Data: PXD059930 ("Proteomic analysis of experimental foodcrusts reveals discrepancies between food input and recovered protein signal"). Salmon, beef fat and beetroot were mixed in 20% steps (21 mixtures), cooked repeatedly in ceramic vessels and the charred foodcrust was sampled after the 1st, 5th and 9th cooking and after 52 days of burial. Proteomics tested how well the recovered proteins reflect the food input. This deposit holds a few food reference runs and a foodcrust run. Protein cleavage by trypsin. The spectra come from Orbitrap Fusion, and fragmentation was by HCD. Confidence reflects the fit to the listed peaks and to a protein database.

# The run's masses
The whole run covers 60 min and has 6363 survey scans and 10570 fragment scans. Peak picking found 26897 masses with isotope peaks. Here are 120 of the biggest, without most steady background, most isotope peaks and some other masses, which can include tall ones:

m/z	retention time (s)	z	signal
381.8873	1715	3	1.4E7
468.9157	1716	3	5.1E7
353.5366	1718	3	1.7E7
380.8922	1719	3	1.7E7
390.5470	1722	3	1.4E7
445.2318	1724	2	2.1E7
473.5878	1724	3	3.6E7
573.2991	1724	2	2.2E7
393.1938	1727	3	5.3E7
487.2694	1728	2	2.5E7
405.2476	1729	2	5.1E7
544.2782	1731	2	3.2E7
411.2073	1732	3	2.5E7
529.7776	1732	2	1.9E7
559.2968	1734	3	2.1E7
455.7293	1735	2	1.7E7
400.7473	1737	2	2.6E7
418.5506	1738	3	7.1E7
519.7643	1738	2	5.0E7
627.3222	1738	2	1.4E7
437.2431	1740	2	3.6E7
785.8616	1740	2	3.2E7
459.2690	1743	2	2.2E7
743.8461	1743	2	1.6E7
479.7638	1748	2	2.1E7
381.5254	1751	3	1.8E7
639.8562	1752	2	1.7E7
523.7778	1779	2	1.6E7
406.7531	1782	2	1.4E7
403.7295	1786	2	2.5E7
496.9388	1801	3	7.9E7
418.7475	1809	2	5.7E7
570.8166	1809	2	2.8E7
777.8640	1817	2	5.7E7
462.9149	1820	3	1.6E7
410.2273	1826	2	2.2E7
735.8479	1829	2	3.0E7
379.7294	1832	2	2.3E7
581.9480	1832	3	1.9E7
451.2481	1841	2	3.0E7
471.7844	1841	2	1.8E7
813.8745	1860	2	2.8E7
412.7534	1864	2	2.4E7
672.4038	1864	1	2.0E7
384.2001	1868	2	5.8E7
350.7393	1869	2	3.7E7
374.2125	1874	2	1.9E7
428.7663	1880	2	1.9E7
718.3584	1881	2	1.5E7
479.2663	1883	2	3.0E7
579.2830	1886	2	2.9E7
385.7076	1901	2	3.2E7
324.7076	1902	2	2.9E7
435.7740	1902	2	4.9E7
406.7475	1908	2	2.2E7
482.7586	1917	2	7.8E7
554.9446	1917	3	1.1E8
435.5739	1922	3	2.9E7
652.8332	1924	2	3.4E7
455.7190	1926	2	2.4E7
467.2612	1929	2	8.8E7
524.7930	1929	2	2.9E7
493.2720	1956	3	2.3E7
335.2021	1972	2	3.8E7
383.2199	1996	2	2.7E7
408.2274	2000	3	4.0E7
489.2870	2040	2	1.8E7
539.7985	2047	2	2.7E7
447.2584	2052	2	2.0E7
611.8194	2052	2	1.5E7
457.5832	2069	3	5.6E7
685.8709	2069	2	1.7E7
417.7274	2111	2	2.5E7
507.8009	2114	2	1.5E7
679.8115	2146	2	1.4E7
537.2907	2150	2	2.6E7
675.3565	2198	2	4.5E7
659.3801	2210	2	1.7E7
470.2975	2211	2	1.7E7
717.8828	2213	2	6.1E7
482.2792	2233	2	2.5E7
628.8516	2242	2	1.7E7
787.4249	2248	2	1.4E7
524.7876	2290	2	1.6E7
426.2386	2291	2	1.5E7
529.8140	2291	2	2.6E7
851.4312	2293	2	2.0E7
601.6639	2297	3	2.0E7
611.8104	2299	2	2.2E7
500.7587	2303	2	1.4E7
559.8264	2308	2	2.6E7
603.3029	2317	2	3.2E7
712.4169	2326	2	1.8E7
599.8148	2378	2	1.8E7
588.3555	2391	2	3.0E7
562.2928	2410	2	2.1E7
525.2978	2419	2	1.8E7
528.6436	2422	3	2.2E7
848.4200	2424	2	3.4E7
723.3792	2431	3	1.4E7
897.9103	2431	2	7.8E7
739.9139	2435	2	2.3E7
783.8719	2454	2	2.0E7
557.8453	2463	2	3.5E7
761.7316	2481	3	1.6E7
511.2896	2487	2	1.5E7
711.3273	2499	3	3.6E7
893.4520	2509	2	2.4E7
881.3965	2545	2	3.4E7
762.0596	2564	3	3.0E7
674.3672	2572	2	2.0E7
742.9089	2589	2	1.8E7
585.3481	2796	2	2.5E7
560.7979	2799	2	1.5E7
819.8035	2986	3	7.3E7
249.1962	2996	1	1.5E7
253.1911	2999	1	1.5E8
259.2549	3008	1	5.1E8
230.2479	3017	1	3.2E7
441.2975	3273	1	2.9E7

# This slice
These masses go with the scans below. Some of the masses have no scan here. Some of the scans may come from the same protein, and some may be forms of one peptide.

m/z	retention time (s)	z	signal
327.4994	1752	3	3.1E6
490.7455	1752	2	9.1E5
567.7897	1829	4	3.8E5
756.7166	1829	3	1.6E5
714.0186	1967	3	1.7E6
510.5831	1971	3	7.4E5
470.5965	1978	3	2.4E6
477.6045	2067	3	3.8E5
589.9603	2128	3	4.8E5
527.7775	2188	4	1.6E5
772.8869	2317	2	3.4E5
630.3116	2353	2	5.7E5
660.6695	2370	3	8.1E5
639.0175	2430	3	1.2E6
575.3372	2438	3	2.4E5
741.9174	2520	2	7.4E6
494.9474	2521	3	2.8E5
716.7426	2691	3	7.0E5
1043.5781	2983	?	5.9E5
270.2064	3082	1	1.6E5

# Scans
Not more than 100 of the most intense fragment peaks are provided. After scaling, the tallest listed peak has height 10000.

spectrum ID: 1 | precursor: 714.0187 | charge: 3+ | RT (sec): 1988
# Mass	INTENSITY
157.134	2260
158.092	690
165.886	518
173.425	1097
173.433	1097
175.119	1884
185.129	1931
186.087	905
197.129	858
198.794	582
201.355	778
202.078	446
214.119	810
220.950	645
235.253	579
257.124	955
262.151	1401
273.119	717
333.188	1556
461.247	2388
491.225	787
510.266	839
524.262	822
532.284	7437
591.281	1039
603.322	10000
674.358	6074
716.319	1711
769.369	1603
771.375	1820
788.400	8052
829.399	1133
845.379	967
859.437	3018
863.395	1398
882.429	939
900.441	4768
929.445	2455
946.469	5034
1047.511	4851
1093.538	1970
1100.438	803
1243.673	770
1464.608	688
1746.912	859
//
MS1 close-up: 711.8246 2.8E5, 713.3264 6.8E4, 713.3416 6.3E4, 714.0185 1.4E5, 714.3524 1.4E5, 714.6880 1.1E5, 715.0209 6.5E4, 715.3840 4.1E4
Best match: ALSGQKDEAFFSANAAAQASR
Estimated probability: 99%
Protein: 5-methyltetrahydropteroyltriglutamate--homocysteine methyltransferase (BvMS1, Q4H1G2)
Peaks accounted for: 157.134 a2; 158.092 y1-NH3; 175.119 y1; 185.129 b2; 186.087 internal GQ; 214.119 internal AAA; 257.124 internal ANA; 262.151 y2; 273.119 internal SGQ; 333.188 y3; 461.247 y4; 524.262 b10++; 532.284 y5; 603.322 y6; 674.358 y7; 769.369 b15++; 771.375 y8-NH3; 788.400 y8; 829.399 b8; 859.437 y9; 882.429 b9-H2O; 900.441 b9; 929.445 y10-NH3; 946.469 y10; 1047.511 b10; 1093.538 y11

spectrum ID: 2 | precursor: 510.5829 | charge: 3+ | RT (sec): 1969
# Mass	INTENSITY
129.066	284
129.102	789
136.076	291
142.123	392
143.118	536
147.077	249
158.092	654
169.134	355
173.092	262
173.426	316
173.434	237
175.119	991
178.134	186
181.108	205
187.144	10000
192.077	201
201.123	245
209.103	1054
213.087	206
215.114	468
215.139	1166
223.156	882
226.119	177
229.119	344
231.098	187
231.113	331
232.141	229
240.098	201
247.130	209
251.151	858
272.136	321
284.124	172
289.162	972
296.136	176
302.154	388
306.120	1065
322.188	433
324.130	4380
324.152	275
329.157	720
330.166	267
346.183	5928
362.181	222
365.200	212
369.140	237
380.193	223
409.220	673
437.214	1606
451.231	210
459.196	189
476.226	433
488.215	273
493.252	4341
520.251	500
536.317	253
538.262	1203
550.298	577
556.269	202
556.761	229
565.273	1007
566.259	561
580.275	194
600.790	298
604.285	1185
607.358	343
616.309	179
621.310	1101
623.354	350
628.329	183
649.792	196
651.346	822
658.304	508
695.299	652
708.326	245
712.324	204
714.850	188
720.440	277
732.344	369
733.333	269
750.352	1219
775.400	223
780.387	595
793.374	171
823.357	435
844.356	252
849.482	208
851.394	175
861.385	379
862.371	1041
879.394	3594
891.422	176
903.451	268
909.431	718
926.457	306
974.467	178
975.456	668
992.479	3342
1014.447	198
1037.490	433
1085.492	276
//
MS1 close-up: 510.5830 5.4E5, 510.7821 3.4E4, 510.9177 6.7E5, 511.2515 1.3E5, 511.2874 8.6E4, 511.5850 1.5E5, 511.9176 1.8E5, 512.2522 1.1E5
Best match: TLDAHIEEQFGGGR
Estimated probability: 99%
Protein: 40S ribosomal protein S8 (BVRB_2g047170, A0A0J8BCW0)
Peaks accounted for: 158.092 y1-NH3; 175.119 y1; 181.108 internal AH-CO; 187.144 a2; 201.123 internal LD-CO; 209.103 internal AH; 215.114 y2-NH3; 215.139 b2; 223.156 internal HI-CO; 229.119 internal LD; 232.141 y2; 247.130 y5++; 251.151 internal HI; 272.136 y3-NH3; 289.162 y3; 322.188 internal AHI; 324.130 internal DAH; 329.157 y4-NH3; 330.166 b3; 346.183 y4; 362.181 internal HIE-H2O; 380.193 internal HIE; 437.214 internal LDAH; 451.231 internal AHIE; 476.226 y5-NH3; 493.252 y5; 520.251 b5-H2O; 538.262 b5; 556.269 y10-H2O++; 556.761 y10-NH3++; 565.273 y10++; 600.790 y11++; 604.285 y6-NH3; 621.310 y6; 623.354 a6; 651.346 b6; 658.304 y12++; 714.850 y13++; 732.344 y7-H2O; 733.333 y7-NH3; 750.352 y7; 780.387 b7; 861.385 y8-H2O; 862.371 y8-NH3; 879.394 y8; 891.422 b8-H2O; 909.431 b8; 974.467 y9-H2O; 975.456 y9-NH3; 992.479 y9; 1037.490 b9

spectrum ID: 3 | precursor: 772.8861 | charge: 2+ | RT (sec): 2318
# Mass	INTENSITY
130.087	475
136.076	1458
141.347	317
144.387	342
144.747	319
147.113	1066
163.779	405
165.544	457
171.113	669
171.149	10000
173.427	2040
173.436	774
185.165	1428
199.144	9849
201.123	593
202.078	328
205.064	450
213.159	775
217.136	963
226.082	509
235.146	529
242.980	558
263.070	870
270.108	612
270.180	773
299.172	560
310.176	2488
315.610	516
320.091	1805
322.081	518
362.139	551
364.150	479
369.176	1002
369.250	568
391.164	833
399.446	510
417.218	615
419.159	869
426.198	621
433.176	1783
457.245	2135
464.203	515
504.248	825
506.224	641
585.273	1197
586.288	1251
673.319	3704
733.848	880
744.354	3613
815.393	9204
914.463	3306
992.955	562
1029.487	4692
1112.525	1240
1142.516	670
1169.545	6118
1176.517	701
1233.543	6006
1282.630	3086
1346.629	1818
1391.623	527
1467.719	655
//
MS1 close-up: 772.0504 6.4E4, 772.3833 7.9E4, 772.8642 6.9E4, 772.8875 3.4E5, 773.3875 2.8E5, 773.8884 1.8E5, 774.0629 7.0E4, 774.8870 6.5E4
Best match: VVIGM(+15.99)DVAASEFYK
Estimated probability: 99%
Protein: phosphopyruvate hydratase (LOC106576545, A0ABM3DC61, Salmo salar)
Peaks accounted for: 130.087 y1-NH3; 136.076 imm. Y; 147.113 y1; 171.113 internal IG; 171.149 a2; 185.165 internal VI-CO; 199.144 b2; 205.064 internal GM(+15.99); 213.159 internal VI; 263.070 internal M(+15.99)D; 270.180 internal VIG; 310.176 y2; 320.091 internal GM(+15.99)D; 362.139 internal M(+15.99)DV; 364.150 internal SEF; 369.250 b4; 417.218 internal VIGM(+15.99); 419.159 internal GM(+15.99)DV; 433.176 internal IGM(+15.99)D; 457.245 y3; 586.288 y4; 673.319 y5; 744.354 y6; 815.393 y7; 914.463 y8; 1029.487 y9; 1112.525 y10-CH4SO; 1169.545 y11-CH4SO; 1176.517 y10; 1233.543 y11; 1282.630 y12-CH4SO; 1346.629 y12

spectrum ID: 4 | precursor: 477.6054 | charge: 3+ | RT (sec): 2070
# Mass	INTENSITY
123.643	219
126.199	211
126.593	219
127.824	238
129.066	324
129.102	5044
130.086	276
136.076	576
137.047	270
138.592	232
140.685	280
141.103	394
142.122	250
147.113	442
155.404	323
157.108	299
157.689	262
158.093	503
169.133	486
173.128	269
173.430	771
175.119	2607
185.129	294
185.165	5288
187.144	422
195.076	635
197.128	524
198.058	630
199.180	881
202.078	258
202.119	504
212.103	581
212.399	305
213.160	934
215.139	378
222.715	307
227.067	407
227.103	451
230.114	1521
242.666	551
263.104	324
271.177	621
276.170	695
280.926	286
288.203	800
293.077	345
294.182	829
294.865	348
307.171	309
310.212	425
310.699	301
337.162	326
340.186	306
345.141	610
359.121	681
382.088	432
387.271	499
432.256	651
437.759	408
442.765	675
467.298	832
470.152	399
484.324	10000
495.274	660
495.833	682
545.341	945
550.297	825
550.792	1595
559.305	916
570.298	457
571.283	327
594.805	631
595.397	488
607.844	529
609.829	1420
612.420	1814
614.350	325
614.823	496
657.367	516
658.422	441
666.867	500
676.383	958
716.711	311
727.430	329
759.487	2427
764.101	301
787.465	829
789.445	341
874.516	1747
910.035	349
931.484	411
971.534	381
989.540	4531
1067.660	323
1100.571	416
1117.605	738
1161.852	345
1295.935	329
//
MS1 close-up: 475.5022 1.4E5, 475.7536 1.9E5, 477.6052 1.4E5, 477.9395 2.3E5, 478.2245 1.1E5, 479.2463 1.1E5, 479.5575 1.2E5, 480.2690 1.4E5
Best match: VLTQDDFKPVLR
Estimated probability: 99%
Protein: EF-hand domain-containing protein (BVRB_4g096520, A0A0J8BAW5)
Peaks accounted for: 157.108 y1-H2O; 158.093 y1-NH3; 169.133 internal PV-CO; 175.119 y1; 185.165 a2; 187.144 internal LT-CO; 197.128 internal PV; 202.119 internal TQ-CO; 212.103 internal TQ-H2O; 213.160 b2; 215.139 internal LT; 230.114 internal TQ; 242.666 y4++; 263.104 internal DF; 271.177 y2-NH3; 276.170 internal FK; 288.203 y2; 310.212 internal PVL; 345.141 internal TQD; 359.121 internal QDD; 387.271 y3; 437.759 y7++; 467.298 y4-NH3; 484.324 y4; 495.274 y8++; 550.297 y9-H2O++; 550.792 y9-NH3++; 559.305 y9++; 595.397 y5-NH3; 609.829 y10++; 612.420 y5; 657.367 y11-H2O++; 759.487 y6; 874.516 y7; 971.534 y8-H2O; 989.540 y8; 1100.571 y9-NH3; 1117.605 y9

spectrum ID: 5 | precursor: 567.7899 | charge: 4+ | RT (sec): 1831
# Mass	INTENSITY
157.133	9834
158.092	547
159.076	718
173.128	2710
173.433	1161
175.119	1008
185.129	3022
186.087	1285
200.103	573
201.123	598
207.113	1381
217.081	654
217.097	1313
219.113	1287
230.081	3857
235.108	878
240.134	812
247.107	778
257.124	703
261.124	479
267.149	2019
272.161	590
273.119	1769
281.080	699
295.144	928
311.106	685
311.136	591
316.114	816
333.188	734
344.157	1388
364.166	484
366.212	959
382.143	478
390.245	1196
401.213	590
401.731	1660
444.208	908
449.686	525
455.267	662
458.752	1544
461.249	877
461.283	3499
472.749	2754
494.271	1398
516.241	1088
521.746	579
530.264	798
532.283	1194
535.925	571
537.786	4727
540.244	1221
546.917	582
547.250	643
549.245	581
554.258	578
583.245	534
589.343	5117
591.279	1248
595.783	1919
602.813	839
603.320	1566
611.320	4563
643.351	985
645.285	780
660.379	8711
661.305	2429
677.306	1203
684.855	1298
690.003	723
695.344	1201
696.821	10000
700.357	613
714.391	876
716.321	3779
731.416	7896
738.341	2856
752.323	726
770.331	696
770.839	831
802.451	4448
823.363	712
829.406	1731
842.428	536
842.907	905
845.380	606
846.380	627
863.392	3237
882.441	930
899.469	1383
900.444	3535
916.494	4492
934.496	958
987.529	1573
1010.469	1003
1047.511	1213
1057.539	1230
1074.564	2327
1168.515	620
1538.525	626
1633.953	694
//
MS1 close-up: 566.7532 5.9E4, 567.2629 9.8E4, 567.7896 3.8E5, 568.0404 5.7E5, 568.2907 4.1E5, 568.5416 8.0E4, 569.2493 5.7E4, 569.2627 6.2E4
Relative to scan 1, the neutral mass is about 128.10 Da heavier. Recurring here: that scan's b2, b8, b9 and b10. Moved by the same mass: scan 1's y2 to 390.245 (y3 here), y3 to 461.283 (y4 here), y4 to 589.343 (y5 here), y5 to 660.379 (y6 here), y6 to 731.416 (y7 here).
Best match: ALSGQKDEAFFSANAAAQASRK
Estimated probability: 99%
Protein: 5-methyltetrahydropteroyltriglutamate--homocysteine methyltransferase (BvMS1, Q4H1G2)
Peaks accounted for: 157.133 a2; 158.092 internal GQ-CO; 159.076 internal SA; 173.128 internal LS-CO; 185.129 b2; 186.087 internal GQ; 200.103 internal AQ; 201.123 internal LS; 207.113 internal FS-CO; 217.097 internal FS-H2O; 219.113 internal AF; 235.108 internal FS; 257.124 internal ANA; 267.149 internal FF-CO; 272.161 b3; 273.119 internal SGQ; 295.144 internal FF; 316.114 internal DEA; 344.157 internal SANA; 366.212 y7++; 390.245 y3; 401.213 internal SGQK; 401.731 y8++; 444.208 internal KDEA; 458.752 y9++; 461.283 y4; 494.271 y10++; 537.786 y11++; 589.343 y5; 602.813 y12-NH3++; 611.320 y12++; 643.351 y6-NH3; 660.379 y6; 684.855 y13++; 695.344 y20+++; 700.357 b7; 714.391 y7-NH3; 731.416 y7; 802.451 y8; 829.406 b8; 899.469 y9-NH3; 900.444 b9; 916.494 y9; 987.529 y10; 1047.511 b10; 1057.539 y11-NH3; 1074.564 y11

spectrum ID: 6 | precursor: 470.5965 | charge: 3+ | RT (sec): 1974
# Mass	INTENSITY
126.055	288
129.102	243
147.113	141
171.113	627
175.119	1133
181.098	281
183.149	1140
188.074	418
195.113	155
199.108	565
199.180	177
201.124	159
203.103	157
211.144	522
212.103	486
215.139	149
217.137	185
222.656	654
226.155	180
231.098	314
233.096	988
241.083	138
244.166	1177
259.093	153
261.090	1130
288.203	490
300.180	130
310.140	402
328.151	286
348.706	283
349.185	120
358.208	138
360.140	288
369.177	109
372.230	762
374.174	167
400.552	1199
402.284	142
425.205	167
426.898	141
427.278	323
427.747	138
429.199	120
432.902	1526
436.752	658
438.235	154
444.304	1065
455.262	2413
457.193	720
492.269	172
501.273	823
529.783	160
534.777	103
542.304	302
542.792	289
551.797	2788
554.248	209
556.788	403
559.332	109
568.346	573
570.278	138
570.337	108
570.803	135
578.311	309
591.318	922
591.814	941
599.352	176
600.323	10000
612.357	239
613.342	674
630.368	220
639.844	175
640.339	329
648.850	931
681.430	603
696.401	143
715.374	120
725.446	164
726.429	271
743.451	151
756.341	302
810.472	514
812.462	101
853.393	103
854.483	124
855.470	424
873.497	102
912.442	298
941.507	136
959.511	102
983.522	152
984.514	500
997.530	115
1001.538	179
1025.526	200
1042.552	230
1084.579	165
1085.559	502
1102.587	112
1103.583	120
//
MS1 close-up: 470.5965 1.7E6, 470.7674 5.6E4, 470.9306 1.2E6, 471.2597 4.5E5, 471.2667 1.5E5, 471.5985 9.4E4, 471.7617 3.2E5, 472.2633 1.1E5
Best match: IPPTEEIADRIR
Estimated probability: 99%
Protein: 5-methyltetrahydropteroyltriglutamate--homocysteine methyltransferase (BvMS1, Q4H1G2)
Peaks accounted for: 171.113 internal PT-CO; 175.119 y1; 181.098 internal PT-H2O; 183.149 a2; 195.113 internal PP; 199.108 internal PT; 203.103 internal TE-CO; 211.144 b2; 222.656 y3++; 231.098 internal TE; 241.083 internal EE-H2O; 259.093 internal EE; 288.203 y2; 310.140 internal PTE-H2O; 328.151 internal PTE; 360.140 internal TEE; 372.230 y6++; 400.552 y10+++; 425.205 internal PPTE; 427.278 y3-NH3; 427.747 y7-H2O++; 429.199 internal EIAD; 432.902 y11+++; 436.752 y7++; 444.304 y3; 457.193 internal PTEE; 492.269 y8-H2O++; 501.273 y8++; 542.304 y4-NH3; 542.792 y9-H2O++; 551.797 y9++; 554.248 internal PPTEE; 559.332 y4; 570.278 internal PTEEI; 591.318 y10-H2O++; 591.814 y10-NH3++; 600.323 y10++; 612.357 y5-H2O; 613.342 y5-NH3; 630.368 y5; 639.844 y11-H2O++; 640.339 y11-NH3++; 648.850 y11++; 725.446 y6-H2O; 726.429 y6-NH3; 743.451 y6; 854.483 y7-H2O; 855.470 y7-NH3; 983.522 y8-H2O; 984.514 y8-NH3; 1001.538 y8; 1084.579 y9-H2O; 1085.559 y9-NH3; 1102.587 y9; 1103.583 y9 13C

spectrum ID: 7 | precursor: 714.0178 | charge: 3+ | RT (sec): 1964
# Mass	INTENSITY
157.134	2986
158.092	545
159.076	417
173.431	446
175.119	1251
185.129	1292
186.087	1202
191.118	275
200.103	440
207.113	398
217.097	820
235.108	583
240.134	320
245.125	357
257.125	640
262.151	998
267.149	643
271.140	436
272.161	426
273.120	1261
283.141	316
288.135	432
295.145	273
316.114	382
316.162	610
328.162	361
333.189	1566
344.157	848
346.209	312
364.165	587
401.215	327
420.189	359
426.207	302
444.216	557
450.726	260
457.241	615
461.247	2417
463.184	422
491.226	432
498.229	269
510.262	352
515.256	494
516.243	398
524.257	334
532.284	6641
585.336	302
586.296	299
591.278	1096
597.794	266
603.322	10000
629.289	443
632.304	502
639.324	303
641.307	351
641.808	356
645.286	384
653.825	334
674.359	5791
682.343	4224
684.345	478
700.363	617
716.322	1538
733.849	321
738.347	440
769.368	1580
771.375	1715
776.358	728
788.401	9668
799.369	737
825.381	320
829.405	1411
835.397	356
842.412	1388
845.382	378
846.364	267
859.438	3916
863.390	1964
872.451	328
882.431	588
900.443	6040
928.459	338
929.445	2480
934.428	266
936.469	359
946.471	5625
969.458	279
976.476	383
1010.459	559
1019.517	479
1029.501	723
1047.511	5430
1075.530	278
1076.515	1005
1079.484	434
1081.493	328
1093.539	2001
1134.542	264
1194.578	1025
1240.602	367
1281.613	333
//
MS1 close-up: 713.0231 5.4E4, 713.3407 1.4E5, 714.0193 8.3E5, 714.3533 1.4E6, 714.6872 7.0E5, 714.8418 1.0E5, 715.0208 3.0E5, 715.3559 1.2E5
Same precursor as scan 1 and at about the same time. The peaks in common include scan 1's y4, y5, y6, y7, y8, y9, y10 and y11.
Best match: ALSGQKDEAFFSANAAAQASR
Estimated probability: 99%
Protein: 5-methyltetrahydropteroyltriglutamate--homocysteine methyltransferase (BvMS1, Q4H1G2)
Peaks accounted for: 157.134 a2; 158.092 y1-NH3; 159.076 internal SA; 175.119 y1; 185.129 b2; 186.087 internal GQ; 200.103 internal AQ; 207.113 internal FS-CO; 217.097 internal FS-H2O; 235.108 internal FS; 245.125 y2-NH3; 257.125 internal ANA; 262.151 y2; 267.149 internal FF-CO; 271.140 internal AAQ; 272.161 b3; 273.120 internal SGQ; 295.145 internal FF; 316.114 internal DEA; 316.162 y3-NH3; 328.162 internal ANAA; 333.189 y3; 344.157 internal SANA; 401.215 internal SGQK; 420.189 internal FSAN; 444.216 y4-NH3; 450.726 b9++; 457.241 b5; 461.247 y4; 463.184 internal DEAF; 515.256 y5-NH3; 524.257 b10++; 532.284 y5; 585.336 b6; 586.296 y6-NH3; 597.794 b11++; 603.322 y6; 632.304 b12-H2O++; 641.307 b12++; 641.808 b12++ 13C; 674.359 y7; 700.363 b7; 733.849 b14++; 769.368 b15++; 771.375 y8-NH3; 788.401 y8; 829.405 b8; 842.412 y16++; 859.438 y9; 872.451 a9; 882.431 b9-H2O; 900.443 b9; 928.459 y10-H2O; 929.445 y10-NH3; 946.471 y10; 969.458 y19-H2O++; 1019.517 a10; 1029.501 b10-H2O; 1047.511 b10; 1075.530 y11-H2O; 1076.515 y11-NH3; 1093.539 y11; 1194.578 b11; 1240.602 y12; 1281.613 b12

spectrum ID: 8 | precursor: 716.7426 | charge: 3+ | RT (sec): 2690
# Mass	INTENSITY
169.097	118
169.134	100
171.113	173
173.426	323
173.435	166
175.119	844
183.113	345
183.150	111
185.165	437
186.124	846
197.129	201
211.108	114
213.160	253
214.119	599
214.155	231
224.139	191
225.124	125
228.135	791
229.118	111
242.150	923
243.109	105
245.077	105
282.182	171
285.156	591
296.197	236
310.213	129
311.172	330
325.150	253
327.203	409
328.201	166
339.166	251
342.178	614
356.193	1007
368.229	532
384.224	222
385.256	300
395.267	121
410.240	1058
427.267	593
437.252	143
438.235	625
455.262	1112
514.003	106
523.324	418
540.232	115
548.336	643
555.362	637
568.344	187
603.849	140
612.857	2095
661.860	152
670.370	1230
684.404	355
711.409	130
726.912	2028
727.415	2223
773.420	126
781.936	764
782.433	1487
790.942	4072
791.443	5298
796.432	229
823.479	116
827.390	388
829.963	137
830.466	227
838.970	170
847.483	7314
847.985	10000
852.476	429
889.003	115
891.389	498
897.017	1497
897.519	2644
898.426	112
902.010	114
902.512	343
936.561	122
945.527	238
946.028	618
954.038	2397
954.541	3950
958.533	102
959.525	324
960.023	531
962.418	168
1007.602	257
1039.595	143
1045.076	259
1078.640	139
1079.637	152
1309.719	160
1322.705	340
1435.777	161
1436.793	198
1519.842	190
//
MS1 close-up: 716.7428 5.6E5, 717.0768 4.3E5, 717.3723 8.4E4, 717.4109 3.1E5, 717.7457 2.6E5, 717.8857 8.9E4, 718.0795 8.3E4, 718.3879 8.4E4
Best match: AGINVIQIDEAALREGLPLR
Estimated probability: 99%
Protein: 5-methyltetrahydropteroyltriglutamate--homocysteine methyltransferase (BvMS1, Q4H1G2)
Peaks accounted for: 171.113 internal GI; 175.119 y1; 185.165 internal VI-CO; 186.124 internal NV-CO; 213.160 internal VI; 214.119 internal NV; 214.155 a3; 224.139 b3-H2O; 228.135 internal IN; 229.118 internal ID; 242.150 b3; 245.077 internal DE; 285.156 internal GIN; 327.203 internal INV; 339.166 b4-NH3; 356.193 b4; 368.229 y3-NH3; 384.224 internal GINV; 385.256 y3; 427.267 a5; 437.252 b5-H2O; 438.235 b5-NH3; 455.262 b5; 548.336 y10++; 555.362 y5; 568.344 b6; 603.849 y11-H2O++; 612.857 y11++; 661.860 y12-NH3++; 670.370 y12++; 684.404 y6; 726.912 y13++; 727.415 y13++ 13C; 781.936 y14-H2O++; 782.433 y14-NH3++; 790.942 y14++; 791.443 y14++ 13C; 823.479 y7-NH3; 838.970 y15-NH3++; 847.483 y15++; 847.985 y15++ 13C; 897.017 y16++; 897.519 y16++ 13C; 936.561 y8-NH3; 945.527 y17-NH3++; 954.038 y17++; 954.541 y17++ 13C; 1007.602 y9-NH3; 1078.640 y10-NH3; 1079.637 y10-NH3 13C; 1322.705 y12-NH3

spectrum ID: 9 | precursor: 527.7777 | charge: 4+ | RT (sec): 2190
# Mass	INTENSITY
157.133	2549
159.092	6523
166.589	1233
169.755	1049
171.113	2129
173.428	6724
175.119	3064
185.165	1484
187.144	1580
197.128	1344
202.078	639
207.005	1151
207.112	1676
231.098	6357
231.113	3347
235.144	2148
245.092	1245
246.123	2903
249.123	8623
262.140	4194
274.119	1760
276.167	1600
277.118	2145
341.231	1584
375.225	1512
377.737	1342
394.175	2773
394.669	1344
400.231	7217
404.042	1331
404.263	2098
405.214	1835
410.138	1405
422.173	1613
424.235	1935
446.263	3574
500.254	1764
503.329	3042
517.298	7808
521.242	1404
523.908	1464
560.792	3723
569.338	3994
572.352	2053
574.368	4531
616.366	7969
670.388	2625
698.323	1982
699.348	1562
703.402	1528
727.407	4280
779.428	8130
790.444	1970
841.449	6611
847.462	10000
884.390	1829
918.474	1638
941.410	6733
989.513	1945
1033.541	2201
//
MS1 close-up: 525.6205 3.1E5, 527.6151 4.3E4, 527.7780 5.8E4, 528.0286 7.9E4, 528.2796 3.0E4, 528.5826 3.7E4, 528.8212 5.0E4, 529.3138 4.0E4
Best match: ALRLDTGNFSWGSEAVTRK
Estimated probability: 99%
Protein: 40S ribosomal protein S8 (BVRB_2g047170, A0A0J8BCW0)
Peaks accounted for: 157.133 a2; 159.092 imm. W; 235.144 y6+++; 276.167 b5-H2O++; 341.231 b3; 404.263 y3; 424.235 y8++; 503.329 y4; 560.792 y10++; 569.338 b5; 574.368 y5; 670.388 b6; 703.402 y6; 727.407 b7; 790.444 y7; 841.449 b8; 847.462 y8; 1033.541 y9

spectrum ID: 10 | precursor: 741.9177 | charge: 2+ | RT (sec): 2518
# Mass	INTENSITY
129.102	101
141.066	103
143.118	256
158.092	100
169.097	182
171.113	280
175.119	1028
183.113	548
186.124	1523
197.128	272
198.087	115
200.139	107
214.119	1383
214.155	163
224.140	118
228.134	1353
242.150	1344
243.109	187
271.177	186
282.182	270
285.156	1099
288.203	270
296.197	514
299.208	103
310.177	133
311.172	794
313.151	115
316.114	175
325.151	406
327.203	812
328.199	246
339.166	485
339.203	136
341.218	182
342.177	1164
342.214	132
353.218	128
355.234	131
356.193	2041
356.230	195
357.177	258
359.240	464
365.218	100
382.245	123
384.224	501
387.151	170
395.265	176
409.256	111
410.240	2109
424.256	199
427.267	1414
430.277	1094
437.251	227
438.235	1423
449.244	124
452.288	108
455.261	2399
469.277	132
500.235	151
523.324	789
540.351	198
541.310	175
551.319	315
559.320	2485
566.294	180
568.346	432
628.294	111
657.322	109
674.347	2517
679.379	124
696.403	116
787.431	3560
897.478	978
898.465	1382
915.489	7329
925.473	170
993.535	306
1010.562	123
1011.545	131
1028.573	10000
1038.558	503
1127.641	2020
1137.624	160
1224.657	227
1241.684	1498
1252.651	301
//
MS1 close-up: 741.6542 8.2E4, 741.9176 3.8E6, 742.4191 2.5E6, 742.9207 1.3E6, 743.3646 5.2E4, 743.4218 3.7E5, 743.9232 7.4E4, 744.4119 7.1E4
Compared with scan 8, this peptide measures about 665.39 Da lighter. The peaks in common include scan 8's b3, b4, b5, b6 and y1.
Best match: AGINVIQIDEAALR
Estimated probability: 99%
Protein: 5-methyltetrahydropteroyltriglutamate--homocysteine methyltransferase (BvMS1, Q4H1G2)
Peaks accounted for: 143.118 internal GI-CO; 158.092 y1-NH3; 171.113 internal GI; 175.119 y1; 186.124 internal NV-CO; 200.139 internal IN-CO; 214.119 internal NV; 214.155 a3; 224.140 b3-H2O; 228.134 internal IN; 242.150 b3; 271.177 y2-NH3; 285.156 internal GIN; 288.203 y2; 316.114 internal DEA; 327.203 internal INV; 328.199 a4; 339.166 b4-NH3; 341.218 internal VIQ; 342.214 y3-NH3; 355.234 internal IQI; 356.193 b4; 357.177 internal QID; 359.240 y3; 384.224 internal GINV; 387.151 internal DEAA; 427.267 a5; 430.277 y4; 437.251 b5-H2O; 438.235 b5-NH3; 449.244 y8-H2O++; 455.261 b5; 540.351 a6; 541.310 y5-H2O; 551.319 b6-NH3; 559.320 y5; 568.346 b6; 657.322 y6-NH3; 674.347 y6; 679.379 b7-NH3; 696.403 b7; 787.431 y7; 897.478 y8-H2O; 898.465 y8-NH3; 915.489 y8; 1010.562 y9-H2O; 1011.545 y9-NH3; 1028.573 y9; 1127.641 y10; 1224.657 y11-NH3; 1241.684 y11

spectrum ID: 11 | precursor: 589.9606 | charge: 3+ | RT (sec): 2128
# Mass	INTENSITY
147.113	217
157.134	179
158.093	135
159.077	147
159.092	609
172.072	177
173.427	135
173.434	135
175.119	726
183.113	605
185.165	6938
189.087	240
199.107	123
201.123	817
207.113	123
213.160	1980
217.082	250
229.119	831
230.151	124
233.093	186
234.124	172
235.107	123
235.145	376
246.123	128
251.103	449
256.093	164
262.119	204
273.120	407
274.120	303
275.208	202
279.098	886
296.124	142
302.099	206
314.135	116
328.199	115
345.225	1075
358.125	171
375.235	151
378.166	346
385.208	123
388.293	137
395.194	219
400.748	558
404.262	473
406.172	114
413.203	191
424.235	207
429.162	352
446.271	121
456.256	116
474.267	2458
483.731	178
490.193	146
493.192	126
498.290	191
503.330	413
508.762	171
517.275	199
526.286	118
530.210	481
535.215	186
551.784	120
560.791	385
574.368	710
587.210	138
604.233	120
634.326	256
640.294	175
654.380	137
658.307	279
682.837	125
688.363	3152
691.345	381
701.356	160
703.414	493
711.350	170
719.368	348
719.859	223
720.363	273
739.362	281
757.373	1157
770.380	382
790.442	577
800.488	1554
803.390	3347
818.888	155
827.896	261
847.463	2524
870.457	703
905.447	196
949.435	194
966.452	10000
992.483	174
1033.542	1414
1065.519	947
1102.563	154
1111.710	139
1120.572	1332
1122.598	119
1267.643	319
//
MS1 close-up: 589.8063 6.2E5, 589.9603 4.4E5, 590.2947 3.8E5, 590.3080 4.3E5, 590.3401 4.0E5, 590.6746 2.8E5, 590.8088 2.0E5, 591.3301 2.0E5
Against scan 9, this peptide measures about 340.22 Da lighter. Shared peaks include scan 9's y4, y5, y6, y7, y8, y8++, y9 and y10++. Shifted by that mass: scan 9's b5 to 229.119 (b2 here).
Best match: LDTGNFSWGSEAVTRK
Estimated probability: 99%
Protein: 40S ribosomal protein S8 (BVRB_2g047170, A0A0J8BCW0)
Peaks accounted for: 147.113 y1; 159.092 imm. W; 201.123 a2; 229.119 b2; 273.120 internal TGN; 404.262 y3; 406.172 internal GNFS; 424.235 y8++; 503.330 y4; 508.762 y9-NH3++; 517.275 y9++; 551.784 y10-H2O++; 560.791 y10++; 574.368 y5; 634.326 y11++; 682.837 y12-NH3++; 691.345 y12++; 703.414 y6; 711.350 y13-NH3++; 719.859 y13++; 720.363 y13++ 13C; 770.380 y14++; 790.442 y7; 818.888 y15-H2O++; 827.896 y15++; 847.463 y8; 1033.542 y9; 1102.563 y10-H2O; 1120.572 y10; 1267.643 y11

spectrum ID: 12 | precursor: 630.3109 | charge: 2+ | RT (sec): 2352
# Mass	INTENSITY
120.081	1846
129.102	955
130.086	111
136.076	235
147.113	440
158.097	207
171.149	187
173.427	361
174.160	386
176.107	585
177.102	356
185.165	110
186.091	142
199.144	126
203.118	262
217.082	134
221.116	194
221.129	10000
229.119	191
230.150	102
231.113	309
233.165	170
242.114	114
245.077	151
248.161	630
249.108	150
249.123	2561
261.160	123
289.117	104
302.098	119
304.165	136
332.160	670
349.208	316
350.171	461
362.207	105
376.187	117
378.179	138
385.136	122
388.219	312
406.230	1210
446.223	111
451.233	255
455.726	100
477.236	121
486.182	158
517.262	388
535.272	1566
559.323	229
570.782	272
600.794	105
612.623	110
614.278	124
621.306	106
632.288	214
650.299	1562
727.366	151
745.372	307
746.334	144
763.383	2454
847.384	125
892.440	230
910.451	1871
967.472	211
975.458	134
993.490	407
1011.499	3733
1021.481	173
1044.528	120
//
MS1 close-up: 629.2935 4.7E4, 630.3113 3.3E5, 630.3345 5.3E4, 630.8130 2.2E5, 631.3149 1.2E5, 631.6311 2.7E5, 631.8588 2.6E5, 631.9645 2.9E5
Best match: TFTFLDEGTTK
Estimated probability: 99%
Protein: Uncharacterized protein (BVRB_5g126690, A0A0J8B878)
Peaks accounted for: 120.081 imm. F; 129.102 y1-H2O; 130.086 y1-NH3; 147.113 y1; 217.082 internal DE-CO; 221.129 a2; 229.119 internal LD; 230.150 y2-H2O; 231.113 b2-H2O; 233.165 internal FL-CO; 245.077 internal DE; 248.161 y2; 249.123 b2; 261.160 internal FL; 302.098 internal DEG; 332.160 b3-H2O; 349.208 y3; 350.171 b3; 362.207 internal TFL; 376.187 internal FLD; 388.219 y4-H2O; 406.230 y4; 455.726 y8++; 477.236 internal TFLD; 517.262 y5-H2O; 535.272 y5; 570.782 y10-H2O++; 621.306 prec-H2O++; 632.288 y6-H2O; 650.299 y6; 745.372 y7-H2O; 763.383 y7; 892.440 y8-H2O; 910.451 y8; 993.490 y9-H2O; 1011.499 y9

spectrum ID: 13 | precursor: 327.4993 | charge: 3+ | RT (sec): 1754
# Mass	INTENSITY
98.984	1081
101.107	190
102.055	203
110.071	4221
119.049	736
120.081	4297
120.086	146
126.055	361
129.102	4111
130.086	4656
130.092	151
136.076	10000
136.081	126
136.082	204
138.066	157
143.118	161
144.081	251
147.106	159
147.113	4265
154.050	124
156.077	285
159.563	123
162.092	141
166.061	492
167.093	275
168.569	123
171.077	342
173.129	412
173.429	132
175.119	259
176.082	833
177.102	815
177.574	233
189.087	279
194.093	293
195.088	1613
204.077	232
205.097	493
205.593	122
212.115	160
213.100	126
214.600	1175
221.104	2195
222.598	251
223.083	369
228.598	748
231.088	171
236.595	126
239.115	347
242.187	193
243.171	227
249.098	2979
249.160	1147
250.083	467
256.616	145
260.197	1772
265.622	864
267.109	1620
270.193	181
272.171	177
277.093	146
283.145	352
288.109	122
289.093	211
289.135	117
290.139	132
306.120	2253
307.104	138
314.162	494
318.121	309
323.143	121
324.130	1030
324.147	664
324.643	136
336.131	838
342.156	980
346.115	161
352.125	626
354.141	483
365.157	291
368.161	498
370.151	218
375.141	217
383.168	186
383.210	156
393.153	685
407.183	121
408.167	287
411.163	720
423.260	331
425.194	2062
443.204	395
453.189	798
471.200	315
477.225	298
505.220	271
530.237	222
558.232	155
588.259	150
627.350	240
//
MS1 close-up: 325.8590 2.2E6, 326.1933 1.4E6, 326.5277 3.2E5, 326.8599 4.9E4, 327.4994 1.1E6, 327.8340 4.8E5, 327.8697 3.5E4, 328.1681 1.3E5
Best match: SEHGFYLK
Estimated probability: 95%
Protein: 5-methyltetrahydropteroyltriglutamate--homocysteine methyltransferase (BvMS1, Q4H1G2)
Peaks accounted for: 101.107 imm. K; 102.055 imm. E; 110.071 imm. H; 120.081 imm. F; 129.102 y1-H2O; 130.086 y1-NH3; 136.076 imm. Y; 147.113 y1; 167.093 internal HG-CO; 168.569 b3-H2O++; 177.102 internal GF-CO; 177.574 b3++; 189.087 a2; 195.088 internal HG; 205.097 internal GF; 239.115 internal EH-CO; 242.187 y2-H2O; 243.171 y2-NH3; 249.098 internal EH-H2O; 260.197 y2; 267.109 internal EH; 306.120 internal EHG-H2O; 324.130 internal EHG; 336.131 b3-H2O; 342.156 internal HGF; 354.141 b3; 368.161 internal GFY; 383.168 a4; 393.153 b4-H2O; 411.163 b4; 423.260 y3; 471.200 internal EHGF; 505.220 internal HGFY; 530.237 a5; 558.232 b5; 627.350 y5

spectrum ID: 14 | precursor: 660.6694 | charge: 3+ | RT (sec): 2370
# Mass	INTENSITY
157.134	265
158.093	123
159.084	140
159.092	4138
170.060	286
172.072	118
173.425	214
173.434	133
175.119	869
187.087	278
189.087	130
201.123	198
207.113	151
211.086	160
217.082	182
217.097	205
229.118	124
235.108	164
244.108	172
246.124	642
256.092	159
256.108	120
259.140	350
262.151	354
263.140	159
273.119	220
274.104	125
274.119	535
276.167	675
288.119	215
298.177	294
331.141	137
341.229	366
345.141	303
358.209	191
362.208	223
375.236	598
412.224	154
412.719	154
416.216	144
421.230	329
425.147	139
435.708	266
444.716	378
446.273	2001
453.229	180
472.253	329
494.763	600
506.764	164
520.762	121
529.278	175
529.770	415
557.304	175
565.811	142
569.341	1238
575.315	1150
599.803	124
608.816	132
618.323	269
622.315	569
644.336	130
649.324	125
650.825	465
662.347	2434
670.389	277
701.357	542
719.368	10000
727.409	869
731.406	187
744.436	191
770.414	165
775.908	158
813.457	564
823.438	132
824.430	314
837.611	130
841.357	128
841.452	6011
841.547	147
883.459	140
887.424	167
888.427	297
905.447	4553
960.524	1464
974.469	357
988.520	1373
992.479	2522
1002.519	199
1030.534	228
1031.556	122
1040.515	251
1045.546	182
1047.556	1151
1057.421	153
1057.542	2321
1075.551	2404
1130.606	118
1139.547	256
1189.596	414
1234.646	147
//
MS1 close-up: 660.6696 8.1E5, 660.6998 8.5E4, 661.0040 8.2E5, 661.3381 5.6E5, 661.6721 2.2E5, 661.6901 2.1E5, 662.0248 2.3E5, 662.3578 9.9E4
Relative to scan 9, this peptide measures about 128.10 Da lighter. The peaks in common include scan 9's b3, b5, b6, b7 and b8. Shifted by that mass: that scan's y3 to 276.167 (y2 here), y4 to 375.236 (y3 here), y5 to 446.273 (y4 here), y6 to 575.315 (y5 here), y7 to 662.347 (y6 here).
Best match: ALRLDTGNFSWGSEAVTR
Estimated probability: 99%
Protein: 40S ribosomal protein S8 (BVRB_2g047170, A0A0J8BCW0)
Peaks accounted for: 157.134 a2; 158.093 y1-NH3; 159.092 imm. W; 172.072 internal GN; 175.119 y1; 189.087 internal DT-CO; 201.123 internal VT; 207.113 internal FS-CO; 217.082 internal DT; 217.097 internal FS-H2O; 229.118 internal LD; 235.108 internal FS; 244.108 internal WG; 246.124 internal SW-CO; 256.092 internal DTG-H2O; 256.108 internal SW-H2O; 259.140 y2-NH3; 273.119 internal TGN; 274.104 internal DTG; 274.119 internal SW; 276.167 y2; 288.119 internal SEA; 331.141 internal SWG; 341.229 b3; 345.141 internal GSEA; 358.209 y3-NH3; 375.236 y3; 412.224 b8-H2O++; 412.719 b8-NH3++; 421.230 b8++; 444.716 y8-NH3++; 446.273 y4; 453.229 y8++; 494.763 b9++; 529.278 b10-H2O++; 529.770 b10-NH3++; 557.304 y5-H2O; 569.341 b5; 575.315 y5; 622.315 b11-H2O++; 644.336 y6-H2O; 650.825 b12-H2O++; 662.347 y6; 670.389 b6; 701.357 y7-H2O; 719.368 y7; 727.409 b7; 813.457 a8; 823.438 b8-H2O; 824.430 b8-NH3; 841.452 b8; 888.427 y8-NH3; 905.447 y8; 960.524 a9; 974.469 y9-H2O; 988.520 b9; 992.479 y9; 1047.556 a10; 1057.542 b10-H2O; 1075.551 b10; 1139.547 y10

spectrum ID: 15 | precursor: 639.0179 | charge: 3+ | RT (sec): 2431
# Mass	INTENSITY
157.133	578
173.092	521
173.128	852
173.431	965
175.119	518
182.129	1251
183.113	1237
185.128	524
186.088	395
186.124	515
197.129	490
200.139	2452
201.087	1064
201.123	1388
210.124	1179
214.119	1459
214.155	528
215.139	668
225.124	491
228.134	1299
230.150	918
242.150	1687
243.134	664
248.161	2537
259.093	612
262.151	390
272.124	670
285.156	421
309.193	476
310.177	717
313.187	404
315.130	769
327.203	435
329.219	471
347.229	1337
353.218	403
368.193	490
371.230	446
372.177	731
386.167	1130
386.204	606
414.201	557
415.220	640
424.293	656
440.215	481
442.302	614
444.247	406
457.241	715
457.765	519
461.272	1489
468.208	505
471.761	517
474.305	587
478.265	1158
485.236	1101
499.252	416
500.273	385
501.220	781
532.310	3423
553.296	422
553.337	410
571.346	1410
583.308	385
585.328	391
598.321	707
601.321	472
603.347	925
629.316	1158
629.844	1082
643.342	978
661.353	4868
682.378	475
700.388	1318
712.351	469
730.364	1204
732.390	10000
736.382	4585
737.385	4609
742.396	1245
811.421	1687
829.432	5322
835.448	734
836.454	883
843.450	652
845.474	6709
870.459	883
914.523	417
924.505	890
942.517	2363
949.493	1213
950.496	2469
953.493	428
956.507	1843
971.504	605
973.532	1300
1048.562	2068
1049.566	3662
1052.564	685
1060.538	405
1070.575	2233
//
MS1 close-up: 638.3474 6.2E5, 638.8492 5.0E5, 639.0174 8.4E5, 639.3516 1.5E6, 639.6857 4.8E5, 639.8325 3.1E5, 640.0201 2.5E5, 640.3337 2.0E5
Best match: no reliable match

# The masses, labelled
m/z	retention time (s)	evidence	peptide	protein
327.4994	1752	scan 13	SEHGFYLK	BvMS1
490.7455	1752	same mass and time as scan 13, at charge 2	SEHGFYLK	BvMS1
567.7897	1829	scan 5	ALSGQKDEAFFSANAAAQASRK	BvMS1
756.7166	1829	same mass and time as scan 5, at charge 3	ALSGQKDEAFFSANAAAQASRK	BvMS1
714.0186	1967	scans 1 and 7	ALSGQKDEAFFSANAAAQASR	BvMS1
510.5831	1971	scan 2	TLDAHIEEQFGGGR	40S ribosomal protein S8 (A0A0J8BCW0)
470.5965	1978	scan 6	IPPTEEIADRIR	BvMS1
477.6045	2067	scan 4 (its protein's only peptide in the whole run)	VLTQDDFKPVLR	EF-hand domain-containing protein (A0A0J8BAW5) (rests on one peptide)
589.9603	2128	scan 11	LDTGNFSWGSEAVTRK	40S ribosomal protein S8 (A0A0J8BCW0)
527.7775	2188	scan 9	ALRLDTGNFSWGSEAVTRK	40S ribosomal protein S8 (A0A0J8BCW0)
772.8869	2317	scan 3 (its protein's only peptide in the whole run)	VVIGM(+15.99)DVAASEFYK	phosphopyruvate hydratase (A0ABM3DC61) (rests on one peptide)
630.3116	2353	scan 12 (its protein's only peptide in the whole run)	TFTFLDEGTTK	Uncharacterized protein (A0A0J8B878) (rests on one peptide)
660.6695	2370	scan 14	ALRLDTGNFSWGSEAVTR	40S ribosomal protein S8 (A0A0J8BCW0)
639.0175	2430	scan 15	unlabelled	-
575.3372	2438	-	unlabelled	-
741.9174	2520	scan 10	AGINVIQIDEAALR	BvMS1
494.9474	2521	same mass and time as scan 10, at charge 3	AGINVIQIDEAALR	BvMS1
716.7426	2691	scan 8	AGINVIQIDEAALREGLPLR	BvMS1
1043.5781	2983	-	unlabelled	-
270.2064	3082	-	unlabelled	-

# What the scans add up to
- Scans 1, 5, 6, 7, 8, 10 and 13: 6 peptides of 5-methyltetrahydropteroyltriglutamate--homocysteine methyltransferase (BvMS1, Q4H1G2). These scans cover residues 376-397, 606-625, 627-634 and 714-725 of its 794 residues.
- Scans 2, 9, 11 and 14: 4 peptides of 40S ribosomal protein S8 (BVRB_2g047170, A0A0J8BCW0). These scans cover residues 58-76 and 163-176 of its 217 residues.